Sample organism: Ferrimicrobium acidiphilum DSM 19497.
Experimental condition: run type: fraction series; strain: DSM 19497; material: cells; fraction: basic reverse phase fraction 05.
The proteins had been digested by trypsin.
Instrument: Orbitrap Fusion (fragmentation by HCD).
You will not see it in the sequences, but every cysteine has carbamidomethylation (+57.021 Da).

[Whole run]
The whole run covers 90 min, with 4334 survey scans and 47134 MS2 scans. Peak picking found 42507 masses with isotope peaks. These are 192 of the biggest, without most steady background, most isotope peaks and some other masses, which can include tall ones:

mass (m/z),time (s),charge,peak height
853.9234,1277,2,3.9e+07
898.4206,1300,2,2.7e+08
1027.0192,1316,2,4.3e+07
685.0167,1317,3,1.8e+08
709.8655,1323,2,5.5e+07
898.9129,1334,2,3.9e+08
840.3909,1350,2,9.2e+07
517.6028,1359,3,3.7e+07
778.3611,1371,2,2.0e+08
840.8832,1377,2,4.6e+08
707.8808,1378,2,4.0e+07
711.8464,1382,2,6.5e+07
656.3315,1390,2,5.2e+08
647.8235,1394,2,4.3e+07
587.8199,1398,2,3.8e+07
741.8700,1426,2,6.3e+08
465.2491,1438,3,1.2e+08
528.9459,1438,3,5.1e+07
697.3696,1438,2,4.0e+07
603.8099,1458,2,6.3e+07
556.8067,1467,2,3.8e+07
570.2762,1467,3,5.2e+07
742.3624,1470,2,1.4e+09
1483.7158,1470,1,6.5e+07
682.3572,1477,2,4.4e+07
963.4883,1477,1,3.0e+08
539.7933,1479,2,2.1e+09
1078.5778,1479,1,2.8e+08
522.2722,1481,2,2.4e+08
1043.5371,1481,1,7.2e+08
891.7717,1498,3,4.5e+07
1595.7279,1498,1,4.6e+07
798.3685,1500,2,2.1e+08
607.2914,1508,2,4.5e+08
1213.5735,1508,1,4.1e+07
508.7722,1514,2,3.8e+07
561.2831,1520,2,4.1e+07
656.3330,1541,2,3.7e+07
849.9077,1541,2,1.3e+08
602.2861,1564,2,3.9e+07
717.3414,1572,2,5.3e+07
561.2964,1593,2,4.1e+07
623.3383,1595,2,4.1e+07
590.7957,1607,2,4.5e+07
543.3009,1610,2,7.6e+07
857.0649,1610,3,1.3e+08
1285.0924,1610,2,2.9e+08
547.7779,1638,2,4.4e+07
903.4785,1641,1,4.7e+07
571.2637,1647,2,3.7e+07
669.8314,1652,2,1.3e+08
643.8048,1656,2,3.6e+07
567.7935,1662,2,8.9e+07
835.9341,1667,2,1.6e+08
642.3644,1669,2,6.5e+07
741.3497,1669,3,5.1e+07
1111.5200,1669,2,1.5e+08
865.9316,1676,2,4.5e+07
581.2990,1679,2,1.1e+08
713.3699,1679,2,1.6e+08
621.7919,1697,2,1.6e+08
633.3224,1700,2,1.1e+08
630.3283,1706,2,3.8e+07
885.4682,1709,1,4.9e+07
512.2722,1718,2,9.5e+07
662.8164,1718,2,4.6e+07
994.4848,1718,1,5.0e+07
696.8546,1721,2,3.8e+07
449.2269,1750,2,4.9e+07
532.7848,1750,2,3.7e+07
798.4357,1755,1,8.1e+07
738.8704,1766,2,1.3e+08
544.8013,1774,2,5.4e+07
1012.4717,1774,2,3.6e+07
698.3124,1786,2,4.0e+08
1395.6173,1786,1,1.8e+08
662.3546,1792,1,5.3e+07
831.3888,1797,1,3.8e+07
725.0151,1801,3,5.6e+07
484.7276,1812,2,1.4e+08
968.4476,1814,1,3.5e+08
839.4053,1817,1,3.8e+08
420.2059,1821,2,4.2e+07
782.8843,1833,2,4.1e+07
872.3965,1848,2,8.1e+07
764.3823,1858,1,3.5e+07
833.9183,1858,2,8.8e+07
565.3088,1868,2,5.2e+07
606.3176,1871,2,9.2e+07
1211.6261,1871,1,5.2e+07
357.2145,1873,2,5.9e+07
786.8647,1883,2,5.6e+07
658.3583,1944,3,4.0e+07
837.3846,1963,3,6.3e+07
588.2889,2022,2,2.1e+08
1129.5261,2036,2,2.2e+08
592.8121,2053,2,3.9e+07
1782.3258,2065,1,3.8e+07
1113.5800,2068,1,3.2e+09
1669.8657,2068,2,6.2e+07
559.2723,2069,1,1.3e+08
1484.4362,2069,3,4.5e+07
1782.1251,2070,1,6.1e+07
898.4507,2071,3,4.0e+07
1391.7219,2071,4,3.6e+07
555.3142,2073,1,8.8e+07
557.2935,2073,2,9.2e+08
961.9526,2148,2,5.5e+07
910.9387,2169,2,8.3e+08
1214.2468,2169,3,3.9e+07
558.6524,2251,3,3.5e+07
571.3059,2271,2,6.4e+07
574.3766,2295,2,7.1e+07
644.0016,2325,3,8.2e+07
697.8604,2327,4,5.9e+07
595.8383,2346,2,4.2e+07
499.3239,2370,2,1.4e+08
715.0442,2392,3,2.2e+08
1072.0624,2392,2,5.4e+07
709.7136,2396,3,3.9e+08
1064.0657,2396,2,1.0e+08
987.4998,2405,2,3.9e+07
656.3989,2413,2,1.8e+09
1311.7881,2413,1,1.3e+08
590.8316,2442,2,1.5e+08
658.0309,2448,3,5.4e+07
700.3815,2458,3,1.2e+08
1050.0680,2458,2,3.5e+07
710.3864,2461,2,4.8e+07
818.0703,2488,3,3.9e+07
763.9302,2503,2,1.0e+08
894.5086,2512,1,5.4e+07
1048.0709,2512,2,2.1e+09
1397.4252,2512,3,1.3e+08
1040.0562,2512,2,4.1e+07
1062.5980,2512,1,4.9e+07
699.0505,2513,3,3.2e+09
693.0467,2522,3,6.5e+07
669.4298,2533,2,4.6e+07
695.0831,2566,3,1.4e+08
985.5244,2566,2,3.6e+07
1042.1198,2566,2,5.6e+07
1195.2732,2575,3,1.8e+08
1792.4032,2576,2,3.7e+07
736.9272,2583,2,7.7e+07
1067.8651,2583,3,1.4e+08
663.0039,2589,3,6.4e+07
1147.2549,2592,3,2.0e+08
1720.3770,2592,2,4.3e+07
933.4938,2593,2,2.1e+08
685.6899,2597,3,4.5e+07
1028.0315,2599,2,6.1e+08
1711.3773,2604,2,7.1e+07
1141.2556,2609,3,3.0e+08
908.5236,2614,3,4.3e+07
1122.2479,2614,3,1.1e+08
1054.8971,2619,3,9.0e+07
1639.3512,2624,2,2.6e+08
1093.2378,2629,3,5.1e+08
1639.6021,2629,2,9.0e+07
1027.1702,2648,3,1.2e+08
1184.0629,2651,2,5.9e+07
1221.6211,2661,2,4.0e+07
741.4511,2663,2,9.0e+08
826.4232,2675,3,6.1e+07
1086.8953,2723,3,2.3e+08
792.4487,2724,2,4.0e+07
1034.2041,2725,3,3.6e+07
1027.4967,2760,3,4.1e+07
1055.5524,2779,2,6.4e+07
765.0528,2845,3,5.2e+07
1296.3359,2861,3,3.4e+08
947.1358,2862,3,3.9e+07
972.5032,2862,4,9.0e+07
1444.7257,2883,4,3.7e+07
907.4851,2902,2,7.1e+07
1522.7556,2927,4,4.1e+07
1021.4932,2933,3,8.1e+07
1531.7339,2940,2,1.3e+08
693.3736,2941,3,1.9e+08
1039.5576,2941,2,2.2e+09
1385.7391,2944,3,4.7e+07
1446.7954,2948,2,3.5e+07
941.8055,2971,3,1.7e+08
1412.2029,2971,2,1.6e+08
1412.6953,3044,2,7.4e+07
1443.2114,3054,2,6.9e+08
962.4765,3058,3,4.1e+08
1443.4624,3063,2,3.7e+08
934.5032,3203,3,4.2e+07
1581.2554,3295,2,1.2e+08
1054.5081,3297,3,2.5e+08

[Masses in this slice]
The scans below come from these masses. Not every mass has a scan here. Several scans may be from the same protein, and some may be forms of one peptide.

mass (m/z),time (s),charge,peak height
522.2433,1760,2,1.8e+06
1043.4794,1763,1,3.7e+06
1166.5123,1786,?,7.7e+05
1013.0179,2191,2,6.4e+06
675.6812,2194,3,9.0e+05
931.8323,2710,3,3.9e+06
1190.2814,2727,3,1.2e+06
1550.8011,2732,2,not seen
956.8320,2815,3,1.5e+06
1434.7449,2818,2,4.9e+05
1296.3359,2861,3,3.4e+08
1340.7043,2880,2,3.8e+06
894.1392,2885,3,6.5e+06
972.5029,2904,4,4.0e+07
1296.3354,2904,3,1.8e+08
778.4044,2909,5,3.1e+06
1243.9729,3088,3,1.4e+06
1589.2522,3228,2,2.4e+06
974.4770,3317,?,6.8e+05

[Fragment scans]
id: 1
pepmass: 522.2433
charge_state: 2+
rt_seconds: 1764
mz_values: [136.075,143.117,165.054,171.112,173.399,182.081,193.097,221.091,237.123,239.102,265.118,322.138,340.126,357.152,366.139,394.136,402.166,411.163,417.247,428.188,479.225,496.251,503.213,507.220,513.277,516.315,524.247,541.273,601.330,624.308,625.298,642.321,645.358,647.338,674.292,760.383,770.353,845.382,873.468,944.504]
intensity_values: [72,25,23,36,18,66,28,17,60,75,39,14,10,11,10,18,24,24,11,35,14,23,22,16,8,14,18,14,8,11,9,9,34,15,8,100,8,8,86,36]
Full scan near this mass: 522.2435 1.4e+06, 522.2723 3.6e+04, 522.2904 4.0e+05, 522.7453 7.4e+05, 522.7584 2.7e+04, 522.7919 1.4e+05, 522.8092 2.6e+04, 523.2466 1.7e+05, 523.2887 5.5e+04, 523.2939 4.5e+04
Best candidate: AGNNAITYGY 0.99
Protein: Periplasmic oligopeptide-binding protein (oppA, A0A0D8FXN5)
Interpreted peaks: 239.102 y2 | 136.075 Y immonium | 182.081 y1 | 428.188 b5 | 402.166 y3 | 411.163 b5-NH3 | 503.213 y4 | 524.247 b6-NH3 | 221.091 y2-H2O | 541.273 b6 | 322.138 internal TYG | 357.152 b4 | 624.308 b7-H2O | 340.126 b4-NH3 | 625.298 b7-NH3 | 642.321 b7 | 513.277 a6 | 845.382 b9-NH3

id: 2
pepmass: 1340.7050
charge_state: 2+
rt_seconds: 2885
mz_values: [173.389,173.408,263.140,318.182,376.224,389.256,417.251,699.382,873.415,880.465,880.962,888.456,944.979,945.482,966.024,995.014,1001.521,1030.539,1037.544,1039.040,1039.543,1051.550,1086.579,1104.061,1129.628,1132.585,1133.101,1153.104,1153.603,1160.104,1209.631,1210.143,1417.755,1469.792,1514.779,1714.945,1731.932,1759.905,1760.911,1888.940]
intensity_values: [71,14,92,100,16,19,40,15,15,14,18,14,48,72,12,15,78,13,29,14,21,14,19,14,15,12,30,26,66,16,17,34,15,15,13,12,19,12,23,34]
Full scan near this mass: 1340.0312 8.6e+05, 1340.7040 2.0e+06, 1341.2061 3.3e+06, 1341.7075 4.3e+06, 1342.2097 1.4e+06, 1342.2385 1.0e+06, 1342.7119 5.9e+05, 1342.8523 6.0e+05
Best candidate: AVFVPNASYSGPVKPSLSQFVELPF 0.90
Protein: Periplasmic oligopeptide-binding protein (oppA, A0A0D8FXN5)
Interpreted peaks: 318.182 b3 | 263.140 y2 | 1153.603 b22++ 13C | 417.251 b4 | 1210.143 b23++ 13C | 1153.104 b22++ | 1039.543 b20++ 13C | 389.256 a4 | 1731.932 y16 | 1209.631 b23++ | 376.224 y3 | 699.382 b7 | 1417.755 b14 | 1039.040 b20++ | 1514.779 b15 | 1030.539 b20-NH3++ | 1714.945 b17 | 1132.585 y21++

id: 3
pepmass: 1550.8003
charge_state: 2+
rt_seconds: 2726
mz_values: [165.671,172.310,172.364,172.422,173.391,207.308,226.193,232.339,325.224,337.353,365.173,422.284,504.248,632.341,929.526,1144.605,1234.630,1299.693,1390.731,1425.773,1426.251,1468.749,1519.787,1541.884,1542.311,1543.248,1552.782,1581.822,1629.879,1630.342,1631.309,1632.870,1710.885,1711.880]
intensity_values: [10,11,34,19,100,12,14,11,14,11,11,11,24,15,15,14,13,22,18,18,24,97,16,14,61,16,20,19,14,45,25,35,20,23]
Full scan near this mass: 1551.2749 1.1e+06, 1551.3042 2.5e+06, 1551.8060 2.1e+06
Best candidate: YSGPVKPSLSQFVELPFTSTSAEFNVLR 0.90
Protein: Periplasmic oligopeptide-binding protein (oppA, A0A0D8FXN5)
Interpreted peaks: 1468.749 y13 | 1542.311 prec-NH3++ | 1632.870 b15 | 504.248 b5 | 1711.880 b16-H2O | 1710.885 y15 | 1581.822 y14 | 1390.731 b13 | 1425.773 y26++ | 1519.787 b14 | 632.341 b6 | 929.526 b9 | 325.224 internal PVK | 1144.605 b11

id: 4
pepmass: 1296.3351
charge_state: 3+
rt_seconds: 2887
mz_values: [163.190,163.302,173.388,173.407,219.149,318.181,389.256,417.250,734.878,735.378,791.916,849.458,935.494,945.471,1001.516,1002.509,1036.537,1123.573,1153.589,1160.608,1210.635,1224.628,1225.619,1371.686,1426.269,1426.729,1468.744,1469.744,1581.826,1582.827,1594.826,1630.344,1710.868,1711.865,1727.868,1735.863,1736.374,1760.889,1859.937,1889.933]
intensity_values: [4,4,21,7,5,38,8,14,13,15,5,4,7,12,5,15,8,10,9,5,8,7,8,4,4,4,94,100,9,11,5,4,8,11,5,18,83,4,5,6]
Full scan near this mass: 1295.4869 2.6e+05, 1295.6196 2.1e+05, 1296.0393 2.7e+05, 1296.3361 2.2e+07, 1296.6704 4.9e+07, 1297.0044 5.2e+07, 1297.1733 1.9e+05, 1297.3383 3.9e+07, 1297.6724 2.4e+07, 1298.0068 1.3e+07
Compared with scan 3, the neutral mass is about 786.40 Da heavier. Shared peaks include that scan's y13, y14 and y15.
Best candidate: AVFVPNASYSGPVKPSLSQ[Deamidated]FVELPFTSTSAEFNVLR 0.75
Protein: Periplasmic oligopeptide-binding protein (oppA, A0A0D8FXN5), if the peptide is right
Interpreted peaks: 1469.744 y27++ | 1468.744 y13 | 318.181 b3 | 1735.863 y32++ | 735.378 y13++ 13C | 417.250 b4 | 734.878 y13++ | 1711.865 y15 13C | 1582.827 y14 13C | 1123.573 y10 | 1153.589 b22++ | 1581.826 y14 | 1710.868 y15 | 389.256 a4 | 1036.537 y9 | 1224.628 y11 | 935.494 y8 | 1594.826 y29++ | 1630.344 y30++ | 1426.269 y26++ | 1371.686 y12 | 849.458 b17-NH3++

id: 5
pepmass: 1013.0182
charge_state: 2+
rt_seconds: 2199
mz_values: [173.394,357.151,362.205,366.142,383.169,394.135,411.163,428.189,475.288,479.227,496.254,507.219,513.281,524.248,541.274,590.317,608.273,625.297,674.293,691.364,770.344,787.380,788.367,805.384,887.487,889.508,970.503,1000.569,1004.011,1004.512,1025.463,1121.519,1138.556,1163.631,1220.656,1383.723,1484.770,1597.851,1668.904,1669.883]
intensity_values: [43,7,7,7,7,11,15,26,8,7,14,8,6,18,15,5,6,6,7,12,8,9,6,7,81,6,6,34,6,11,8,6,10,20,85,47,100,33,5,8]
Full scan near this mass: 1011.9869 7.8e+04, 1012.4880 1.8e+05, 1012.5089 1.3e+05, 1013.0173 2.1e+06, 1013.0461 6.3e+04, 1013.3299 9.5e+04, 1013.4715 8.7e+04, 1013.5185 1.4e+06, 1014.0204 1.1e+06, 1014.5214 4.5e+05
Against scan 1, this peptide measures about 981.55 Da heavier. Recurring here: that scan's b4, b5 and b6. Shifted by that mass: scan 1's y1 to 1163.631 (y10 here), y2 to 1220.656 (y11 here), y3 to 1383.723 (y12 here), y4 to 1484.770 (y13 here).
Best candidate: AGNNAITYGYLPVTDLSQK 0.99
Protein: Periplasmic oligopeptide-binding protein (oppA, A0A0D8FXN5)
Interpreted peaks: 1484.770 y13 | 1220.656 y11 | 887.487 y8 | 1383.723 y12 | 1000.569 y9 | 1597.851 y14 | 428.189 b5 | 1163.631 y10 | 524.248 b6-NH3 | 411.163 b5-NH3 | 541.274 b6 | 691.364 y6 | 1004.512 prec-NH3++ | 1138.556 b11 | 787.380 b8-H2O | 475.288 y4 | 1025.463 b10 | 357.151 b4 | 362.205 y3 | 805.384 b8 | 1121.519 b11-NH3 | 625.297 b7-NH3 | 1004.011 prec-H2O++ | 788.367 b8-NH3 | 513.281 a6 | 1668.904 y15 | 590.317 y5

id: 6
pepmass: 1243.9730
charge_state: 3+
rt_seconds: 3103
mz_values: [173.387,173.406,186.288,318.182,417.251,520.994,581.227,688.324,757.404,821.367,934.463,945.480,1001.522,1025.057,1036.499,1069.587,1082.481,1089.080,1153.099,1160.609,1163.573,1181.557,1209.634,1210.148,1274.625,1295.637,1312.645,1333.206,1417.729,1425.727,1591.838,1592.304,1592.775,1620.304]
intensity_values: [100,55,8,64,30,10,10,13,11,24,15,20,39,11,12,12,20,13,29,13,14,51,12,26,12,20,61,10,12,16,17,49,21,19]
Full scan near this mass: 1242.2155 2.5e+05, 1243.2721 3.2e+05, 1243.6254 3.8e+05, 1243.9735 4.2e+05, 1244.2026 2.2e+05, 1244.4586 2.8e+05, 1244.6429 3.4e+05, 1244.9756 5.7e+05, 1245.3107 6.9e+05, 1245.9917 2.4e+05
Against scan 2, this peptide measures about 1049.50 Da heavier. Shared peaks include that scan's b3, b4, b22++ and b23++. Shifted by that mass: that scan's y2 to 1312.645 (y12 here), y3 to 1425.727 (y13 here).
Best candidate: AVFVPNASYSGPVKPSLSQFVELPFTSTSAEFNVL 0.60
Protein: Periplasmic oligopeptide-binding protein (oppA, A0A0D8FXN5), if the peptide is right
Interpreted peaks: 318.182 b3 | 1312.645 y12 | 417.251 b4 | 1153.099 b22++ | 1425.727 y13 | 1209.634 b23++ | 1036.499 b10

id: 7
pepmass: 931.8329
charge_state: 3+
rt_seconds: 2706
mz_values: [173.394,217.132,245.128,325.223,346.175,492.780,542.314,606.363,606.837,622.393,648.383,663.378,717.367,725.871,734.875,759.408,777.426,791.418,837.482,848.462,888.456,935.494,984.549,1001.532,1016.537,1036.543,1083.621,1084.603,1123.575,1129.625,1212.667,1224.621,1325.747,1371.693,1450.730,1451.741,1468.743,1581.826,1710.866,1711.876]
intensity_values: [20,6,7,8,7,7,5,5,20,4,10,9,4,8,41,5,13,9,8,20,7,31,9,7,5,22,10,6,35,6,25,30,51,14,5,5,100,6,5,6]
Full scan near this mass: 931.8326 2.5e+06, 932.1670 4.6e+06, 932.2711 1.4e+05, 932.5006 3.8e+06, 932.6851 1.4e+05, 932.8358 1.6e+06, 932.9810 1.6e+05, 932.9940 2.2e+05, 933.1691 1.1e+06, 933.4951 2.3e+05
Against scan 3, this peptide measures about 307.11 Da lighter. Recurring here: scan 3's y13, y14 and y15. Moved by the same mass: scan 3's b6 to 325.223 (b3 here), b11 to 837.482 (b8 here), b13 to 1083.621 (b10 here), b14 to 1212.667 (b11 here), b15 to 1325.747 (b12 here).
Best candidate: PVKPSLSQFVELPFTSTSAEFNVLR 0.99
Protein: Periplasmic oligopeptide-binding protein (oppA, A0A0D8FXN5)
Interpreted peaks: 1468.743 y13 | 1325.747 b12 | 734.875 y13++ | 1123.575 y10 | 935.494 y8 | 1224.621 y11 | 1212.667 b11 | 1036.543 y9 | 606.837 b11++ | 848.462 y7 | 1371.693 y12 | 777.426 y6 | 648.383 y5 | 1083.621 b10 | 984.549 b9 | 791.418 y14++ | 663.378 b12++ | 325.223 b3 | 725.871 y13-H2O++ | 837.482 b8 | 346.175 internal PFT | 245.128 internal PF | 492.780 b9++ | 1711.876 y15 13C | 1581.826 y14 | 217.132 internal PF-CO | 759.408 y6-H2O | 1451.741 y13-H2O 13C | 1710.866 y15 | 1450.730 y13-H2O | 542.314 b10++ | 622.393 b6

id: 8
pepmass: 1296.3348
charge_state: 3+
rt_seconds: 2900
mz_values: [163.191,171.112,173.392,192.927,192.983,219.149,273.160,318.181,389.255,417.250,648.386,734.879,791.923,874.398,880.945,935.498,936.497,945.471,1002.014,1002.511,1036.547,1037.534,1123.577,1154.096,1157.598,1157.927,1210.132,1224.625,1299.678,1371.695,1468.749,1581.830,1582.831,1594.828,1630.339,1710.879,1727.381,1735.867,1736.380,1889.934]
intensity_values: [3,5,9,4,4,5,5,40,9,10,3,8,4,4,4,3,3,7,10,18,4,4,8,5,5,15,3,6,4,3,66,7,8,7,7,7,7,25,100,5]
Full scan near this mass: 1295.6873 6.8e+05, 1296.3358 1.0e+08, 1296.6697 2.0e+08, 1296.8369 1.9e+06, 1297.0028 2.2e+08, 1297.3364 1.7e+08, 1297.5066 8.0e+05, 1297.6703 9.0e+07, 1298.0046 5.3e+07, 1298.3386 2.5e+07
Relative to scan 3, this peptide measures about 786.40 Da heavier. Shared peaks include that scan's y13, y14 and y15.
Best candidate: AVFVPNASYSGPVKPSLSQ[Deamidated]FVELPFTSTSAEFNVLR 0.80
Protein: Periplasmic oligopeptide-binding protein (oppA, A0A0D8FXN5), if the peptide is right
Interpreted peaks: 1736.380 y32++ 13C | 1468.749 y13 | 318.181 b3 | 1735.867 y32++ | 417.250 b4 | 389.255 a4 | 734.879 y13++ | 1582.831 y14 13C | 1123.577 y10 | 1710.879 y15 | 1630.339 y30++ | 1727.381 y32-NH3++ | 1594.828 y29++ | 1581.830 y14 | 1224.625 y11 | 171.112 b2 | 1036.547 y9 | 1299.678 y23++ | 936.497 y8 13C | 1210.132 b23++ | 935.498 y8 | 1371.695 y12 | 648.386 y5

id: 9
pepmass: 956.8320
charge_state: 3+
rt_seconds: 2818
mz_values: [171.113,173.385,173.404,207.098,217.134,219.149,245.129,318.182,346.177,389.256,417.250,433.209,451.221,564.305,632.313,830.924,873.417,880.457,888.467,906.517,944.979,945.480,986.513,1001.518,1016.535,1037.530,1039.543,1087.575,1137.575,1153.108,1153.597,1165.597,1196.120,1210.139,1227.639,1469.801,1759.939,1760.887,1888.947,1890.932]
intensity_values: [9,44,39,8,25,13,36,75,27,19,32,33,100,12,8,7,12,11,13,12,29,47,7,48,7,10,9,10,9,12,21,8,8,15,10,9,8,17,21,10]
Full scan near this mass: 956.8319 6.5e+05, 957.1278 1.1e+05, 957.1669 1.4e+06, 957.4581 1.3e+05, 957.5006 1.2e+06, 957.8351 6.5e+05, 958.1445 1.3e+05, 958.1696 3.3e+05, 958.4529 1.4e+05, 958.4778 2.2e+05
Relative to scan 2, the neutral mass is about 188.08 Da heavier. Shared peaks include scan 2's b3, b4 and b22++. Moved by the same mass: scan 2's y2 to 451.221 (y4 here), y3 to 564.305 (y5 here).
Best candidate: AVFVPNASYSGPVKPSLSQFVELPFTS 0.90
Protein: Periplasmic oligopeptide-binding protein (oppA, A0A0D8FXN5)
Interpreted peaks: 451.221 y4 | 318.182 b3 | 433.209 y4-H2O | 417.250 b4 | 346.177 internal PFT | 389.256 a4 | 564.305 y5 | 1153.108 b22++ | 171.113 b2 | 207.098 y2

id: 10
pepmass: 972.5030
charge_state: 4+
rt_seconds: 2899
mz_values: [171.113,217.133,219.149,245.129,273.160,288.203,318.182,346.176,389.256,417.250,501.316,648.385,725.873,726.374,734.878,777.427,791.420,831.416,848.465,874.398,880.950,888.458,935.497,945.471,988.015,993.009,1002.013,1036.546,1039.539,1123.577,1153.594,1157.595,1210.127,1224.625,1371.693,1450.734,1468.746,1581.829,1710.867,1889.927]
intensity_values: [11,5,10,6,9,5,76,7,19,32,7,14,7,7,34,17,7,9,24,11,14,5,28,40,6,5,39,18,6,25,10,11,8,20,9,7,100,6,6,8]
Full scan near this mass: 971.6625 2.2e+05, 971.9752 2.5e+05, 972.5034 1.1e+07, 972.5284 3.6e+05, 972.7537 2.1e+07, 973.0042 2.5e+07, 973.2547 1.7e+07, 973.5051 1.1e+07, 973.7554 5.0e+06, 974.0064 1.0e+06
Best candidate: AVFVPN[Deamidated]ASYSGPVKPSLSQFVELPFTSTSAEFNVLR 0.40; or AVFVPNASYSGPVKPSLSQ[Deamidated]FVELPFTSTSAEFNVLR 0.35
The site of the modification is ambiguous.
Protein: Periplasmic oligopeptide-binding protein (oppA, A0A0D8FXN5), if the peptide is right
Interpreted peaks (first sequence): 1468.746 y13 | 318.182 b3 | 734.878 y13++ | 417.250 b4 | 935.497 y8 | 1123.577 y10 | 848.465 y7 | 1224.625 y11 | 389.256 a4 | 1036.546 y9 | 777.427 y6 | 648.385 y5 | 1157.595 y32+++ | 171.113 b2 | 1153.594 b22++ | 1371.693 y12 | 1210.127 b23++ | 791.420 y14++ | 726.374 y13-H2O++ 13C | 1450.734 y13-H2O | 346.176 internal PFT | 725.873 y13-H2O++ | 501.316 y4 | 1039.539 b20++ | 1710.867 y15 | 1581.829 y14 | 245.129 internal PF | 288.203 y2 | 217.133 internal PF-CO

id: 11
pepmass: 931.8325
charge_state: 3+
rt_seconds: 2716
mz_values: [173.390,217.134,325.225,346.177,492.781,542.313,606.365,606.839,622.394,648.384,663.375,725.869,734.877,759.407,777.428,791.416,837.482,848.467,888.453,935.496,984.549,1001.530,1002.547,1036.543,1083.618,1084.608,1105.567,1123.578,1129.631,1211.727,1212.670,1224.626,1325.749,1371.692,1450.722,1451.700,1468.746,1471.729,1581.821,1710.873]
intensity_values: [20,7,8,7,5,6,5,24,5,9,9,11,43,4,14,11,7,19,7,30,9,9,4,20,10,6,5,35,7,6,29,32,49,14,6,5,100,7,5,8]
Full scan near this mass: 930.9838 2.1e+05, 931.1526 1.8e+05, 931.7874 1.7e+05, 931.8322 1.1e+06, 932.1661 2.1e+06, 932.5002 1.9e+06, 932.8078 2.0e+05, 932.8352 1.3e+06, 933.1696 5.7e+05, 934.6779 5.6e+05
The same precursor as scan 7 and at about the same time. The peaks in common include scan 7's y10, y11, y12, y13, y13++, y14, y14++ and y15.
Best candidate: PVKPSLSQFVELPFTSTSAEFNVLR 0.99
Protein: Periplasmic oligopeptide-binding protein (oppA, A0A0D8FXN5)
Interpreted peaks: 1468.746 y13 | 1325.749 b12 | 734.877 y13++ | 1123.578 y10 | 1224.626 y11 | 935.496 y8 | 1212.670 b11 | 606.839 b11++ | 1036.543 y9 | 848.467 y7 | 1371.692 y12 | 777.428 y6 | 791.416 y14++ | 725.869 y13-H2O++ | 1083.618 b10 | 648.384 y5 | 663.375 b12++ | 984.549 b9 | 1710.873 y15 | 325.225 b3 | 837.482 b8 | 346.177 internal PFT | 1450.722 y13-H2O | 542.313 b10++ | 1581.821 y14 | 1105.567 y10-H2O | 492.781 b9++ | 622.394 b6

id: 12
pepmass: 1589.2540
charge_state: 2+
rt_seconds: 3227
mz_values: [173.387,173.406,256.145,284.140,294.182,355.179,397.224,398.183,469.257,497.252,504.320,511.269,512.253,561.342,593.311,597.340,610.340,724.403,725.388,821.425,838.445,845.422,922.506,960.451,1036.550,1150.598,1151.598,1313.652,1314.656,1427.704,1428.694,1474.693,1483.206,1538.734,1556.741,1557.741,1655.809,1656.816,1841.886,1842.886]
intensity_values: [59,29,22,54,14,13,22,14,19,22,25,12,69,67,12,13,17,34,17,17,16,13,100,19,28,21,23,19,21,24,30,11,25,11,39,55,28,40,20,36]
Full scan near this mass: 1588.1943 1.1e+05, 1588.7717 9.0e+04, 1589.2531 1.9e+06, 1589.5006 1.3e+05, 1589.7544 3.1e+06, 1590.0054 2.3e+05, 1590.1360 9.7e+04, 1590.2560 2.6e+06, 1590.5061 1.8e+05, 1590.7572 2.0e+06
Best candidate: unassigned

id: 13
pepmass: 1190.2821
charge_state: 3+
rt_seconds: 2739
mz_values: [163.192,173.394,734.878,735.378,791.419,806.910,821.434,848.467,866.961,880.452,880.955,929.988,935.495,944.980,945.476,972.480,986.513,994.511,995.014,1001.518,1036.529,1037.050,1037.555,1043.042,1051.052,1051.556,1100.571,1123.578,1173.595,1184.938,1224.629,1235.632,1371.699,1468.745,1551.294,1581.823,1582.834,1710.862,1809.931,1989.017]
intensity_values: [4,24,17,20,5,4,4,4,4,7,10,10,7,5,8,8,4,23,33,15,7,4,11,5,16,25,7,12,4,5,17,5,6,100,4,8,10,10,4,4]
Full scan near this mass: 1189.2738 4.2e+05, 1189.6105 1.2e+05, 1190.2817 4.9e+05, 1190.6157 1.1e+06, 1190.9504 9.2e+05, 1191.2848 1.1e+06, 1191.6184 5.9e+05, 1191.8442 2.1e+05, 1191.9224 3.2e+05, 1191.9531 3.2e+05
Against scan 3, this peptide measures about 468.24 Da heavier. Recurring here: scan 3's y13, y14 and y15. Shifted by that mass: that scan's b5 to 972.480 (b10 here), b6 to 1100.571 (b11 here).
Best candidate: VPNASYSGPVKPSLSQFVELPFTSTSAEFNVLR 0.90
Protein: Periplasmic oligopeptide-binding protein (oppA, A0A0D8FXN5)
Interpreted peaks: 1468.745 y13 | 995.014 b19++ 13C | 1051.556 b20++ 13C | 994.511 b19++ | 735.378 y13++ 13C | 734.878 y13++ | 1224.629 y11 | 1051.052 b20++ | 1123.578 y10 | 929.988 b18++ | 880.955 b17++ 13C | 1582.834 y14 13C | 1710.862 y15 | 1581.823 y14 | 972.480 b10 | 1036.529 y9 | 880.452 b17++ | 935.495 y8 | 1100.571 b11 | 1371.699 y12 | 791.419 y14++ | 1043.042 y18++ | 848.467 y7 | 806.910 b16++ | 1809.931 y16

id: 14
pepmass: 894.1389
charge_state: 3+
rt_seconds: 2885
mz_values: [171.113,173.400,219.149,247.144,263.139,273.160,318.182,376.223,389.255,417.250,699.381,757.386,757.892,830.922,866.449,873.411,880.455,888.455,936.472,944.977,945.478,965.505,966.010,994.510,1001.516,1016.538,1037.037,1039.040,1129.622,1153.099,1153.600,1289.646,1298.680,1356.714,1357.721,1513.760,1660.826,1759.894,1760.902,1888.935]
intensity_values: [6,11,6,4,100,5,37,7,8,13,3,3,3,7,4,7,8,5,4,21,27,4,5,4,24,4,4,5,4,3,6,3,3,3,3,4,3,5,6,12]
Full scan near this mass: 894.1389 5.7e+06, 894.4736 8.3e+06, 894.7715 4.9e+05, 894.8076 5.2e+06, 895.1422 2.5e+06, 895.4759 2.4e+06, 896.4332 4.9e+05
The same neutral mass as scan 2, in a different charge state and at about the same time. The peaks in common include scan 2's b3, b4, b7, b20++, b22++, y2 and y3.
Best candidate: AVFVPNASYSGPVKPSLSQFVELPF 0.90
Protein: Periplasmic oligopeptide-binding protein (oppA, A0A0D8FXN5)
Interpreted peaks: 263.139 y2 | 318.182 b3 | 417.250 b4 | 389.255 a4 | 376.223 y3 | 219.149 internal VF-CO | 1153.600 b22++ 13C | 171.113 b2 | 966.010 b19++ 13C | 888.455 prec-NH3+++ | 1039.040 b20++ | 965.505 b19++ | 247.144 internal VF | 1153.099 b22++ | 699.381 b7 | 1289.646 b13

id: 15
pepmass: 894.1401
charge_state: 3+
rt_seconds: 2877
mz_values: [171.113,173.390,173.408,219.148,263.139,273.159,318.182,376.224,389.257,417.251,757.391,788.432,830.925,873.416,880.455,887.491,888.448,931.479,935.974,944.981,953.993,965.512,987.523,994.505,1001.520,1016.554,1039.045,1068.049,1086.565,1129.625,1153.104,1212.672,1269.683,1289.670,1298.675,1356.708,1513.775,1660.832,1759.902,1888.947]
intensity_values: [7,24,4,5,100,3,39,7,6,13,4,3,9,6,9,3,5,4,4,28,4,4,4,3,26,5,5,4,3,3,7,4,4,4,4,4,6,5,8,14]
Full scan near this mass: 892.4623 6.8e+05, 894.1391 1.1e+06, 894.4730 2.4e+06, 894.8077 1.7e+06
The same neutral mass as scan 2, in a different charge state and at about the same time. The peaks in common include scan 2's b3, b4, b20++, b22++, y2 and y3.
Best candidate: AVFVPNASYSGPVKPSLSQFVELPF 0.90
Protein: Periplasmic oligopeptide-binding protein (oppA, A0A0D8FXN5)
Interpreted peaks: 263.139 y2 | 318.182 b3 | 417.251 b4 | 1153.104 b22++ | 376.224 y3 | 171.113 b2 | 389.257 a4 | 1039.045 b20++ | 965.512 b19++ | 931.479 b9-H2O

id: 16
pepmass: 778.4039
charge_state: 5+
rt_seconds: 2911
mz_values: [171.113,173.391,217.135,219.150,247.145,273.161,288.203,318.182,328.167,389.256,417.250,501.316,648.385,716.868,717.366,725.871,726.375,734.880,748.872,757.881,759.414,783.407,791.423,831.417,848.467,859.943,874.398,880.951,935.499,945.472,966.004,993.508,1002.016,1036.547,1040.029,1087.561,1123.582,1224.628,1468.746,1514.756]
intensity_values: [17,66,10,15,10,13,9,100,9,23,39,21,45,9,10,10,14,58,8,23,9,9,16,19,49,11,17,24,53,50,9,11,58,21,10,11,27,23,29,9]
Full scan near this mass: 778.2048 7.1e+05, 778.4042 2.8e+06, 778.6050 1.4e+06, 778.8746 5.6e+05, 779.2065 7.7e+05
Best candidate: AVFVPN[Deamidated]ASYSGPVKPSLSQFVELPFTSTSAEFNVLR via the M+1 peak 0.70; or AVFVPNASYSGPVKPSLSQ[Deamidated]FVELPFTSTSAEFNVLR via the M+1 peak 0.15
Protein: Periplasmic oligopeptide-binding protein (oppA, A0A0D8FXN5)
Interpreted peaks (first sequence): 318.182 b3 | 734.880 y13++ | 935.499 y8 | 848.467 y7 | 648.385 y5 | 417.250 b4 | 1468.746 y13 | 1123.582 y10 | 1224.628 y11 | 389.256 a4 | 501.316 y4 | 1036.547 y9 | 171.113 b2 | 791.423 y14++ | 219.150 internal VF-CO | 726.375 y13-H2O++ 13C | 725.871 y13-H2O++ | 247.145 internal VF | 288.203 y2 | 966.004 b19++ | 759.414 y6-H2O

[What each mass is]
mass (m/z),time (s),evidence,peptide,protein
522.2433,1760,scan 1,AGNNAITYGY,oppA
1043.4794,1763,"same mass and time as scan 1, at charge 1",AGNNAITYGY,oppA
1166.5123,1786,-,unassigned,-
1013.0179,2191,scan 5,AGNNAITYGYLPVTDLSQK,oppA
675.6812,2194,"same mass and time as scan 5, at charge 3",AGNNAITYGYLPVTDLSQK,oppA
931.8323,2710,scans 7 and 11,PVKPSLSQFVELPFTSTSAEFNVLR,oppA
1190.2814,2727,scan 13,VPNASYSGPVKPSLSQFVELPFTSTSAEFNVLR,oppA
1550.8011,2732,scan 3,YSGPVKPSLSQFVELPFTSTSAEFNVLR,oppA
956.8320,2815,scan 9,AVFVPNASYSGPVKPSLSQFVELPFTS,oppA
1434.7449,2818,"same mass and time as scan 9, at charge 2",AVFVPNASYSGPVKPSLSQFVELPFTS,oppA
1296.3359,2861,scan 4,AVFVPNASYSGPVKPSLSQ[Deamidated]FVELPFTSTSAEFNVLR (uncertain),"oppA, if the peptide is right"
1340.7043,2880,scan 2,AVFVPNASYSGPVKPSLSQFVELPF,oppA
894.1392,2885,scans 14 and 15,AVFVPNASYSGPVKPSLSQFVELPF,oppA
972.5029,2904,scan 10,AVFVPN[Deamidated]ASYSGPVKPSLSQFVELPFTSTSAEFNVLR (only a guess),"oppA, if the peptide is right"
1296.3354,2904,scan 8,AVFVPNASYSGPVKPSLSQ[Deamidated]FVELPFTSTSAEFNVLR (uncertain),"oppA, if the peptide is right"
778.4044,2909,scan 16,AVFVPN[Deamidated]ASYSGPVKPSLSQFVELPFTSTSAEFNVLR via the M+1 peak (uncertain),oppA
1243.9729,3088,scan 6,AVFVPNASYSGPVKPSLSQFVELPFTSTSAEFNVL (uncertain),"oppA, if the peptide is right"
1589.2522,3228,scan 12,unassigned,-
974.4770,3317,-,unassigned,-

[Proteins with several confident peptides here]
- Scans 1, 2, 3, 5, 7, 9, 11, 13, 14, 15 and 16: 8 peptides of Periplasmic oligopeptide-binding protein (oppA, A0A0D8FXN5). These scans cover residues 278-332 of its 626 residues. Scans 4, 6, 8 and 10 may belong here too.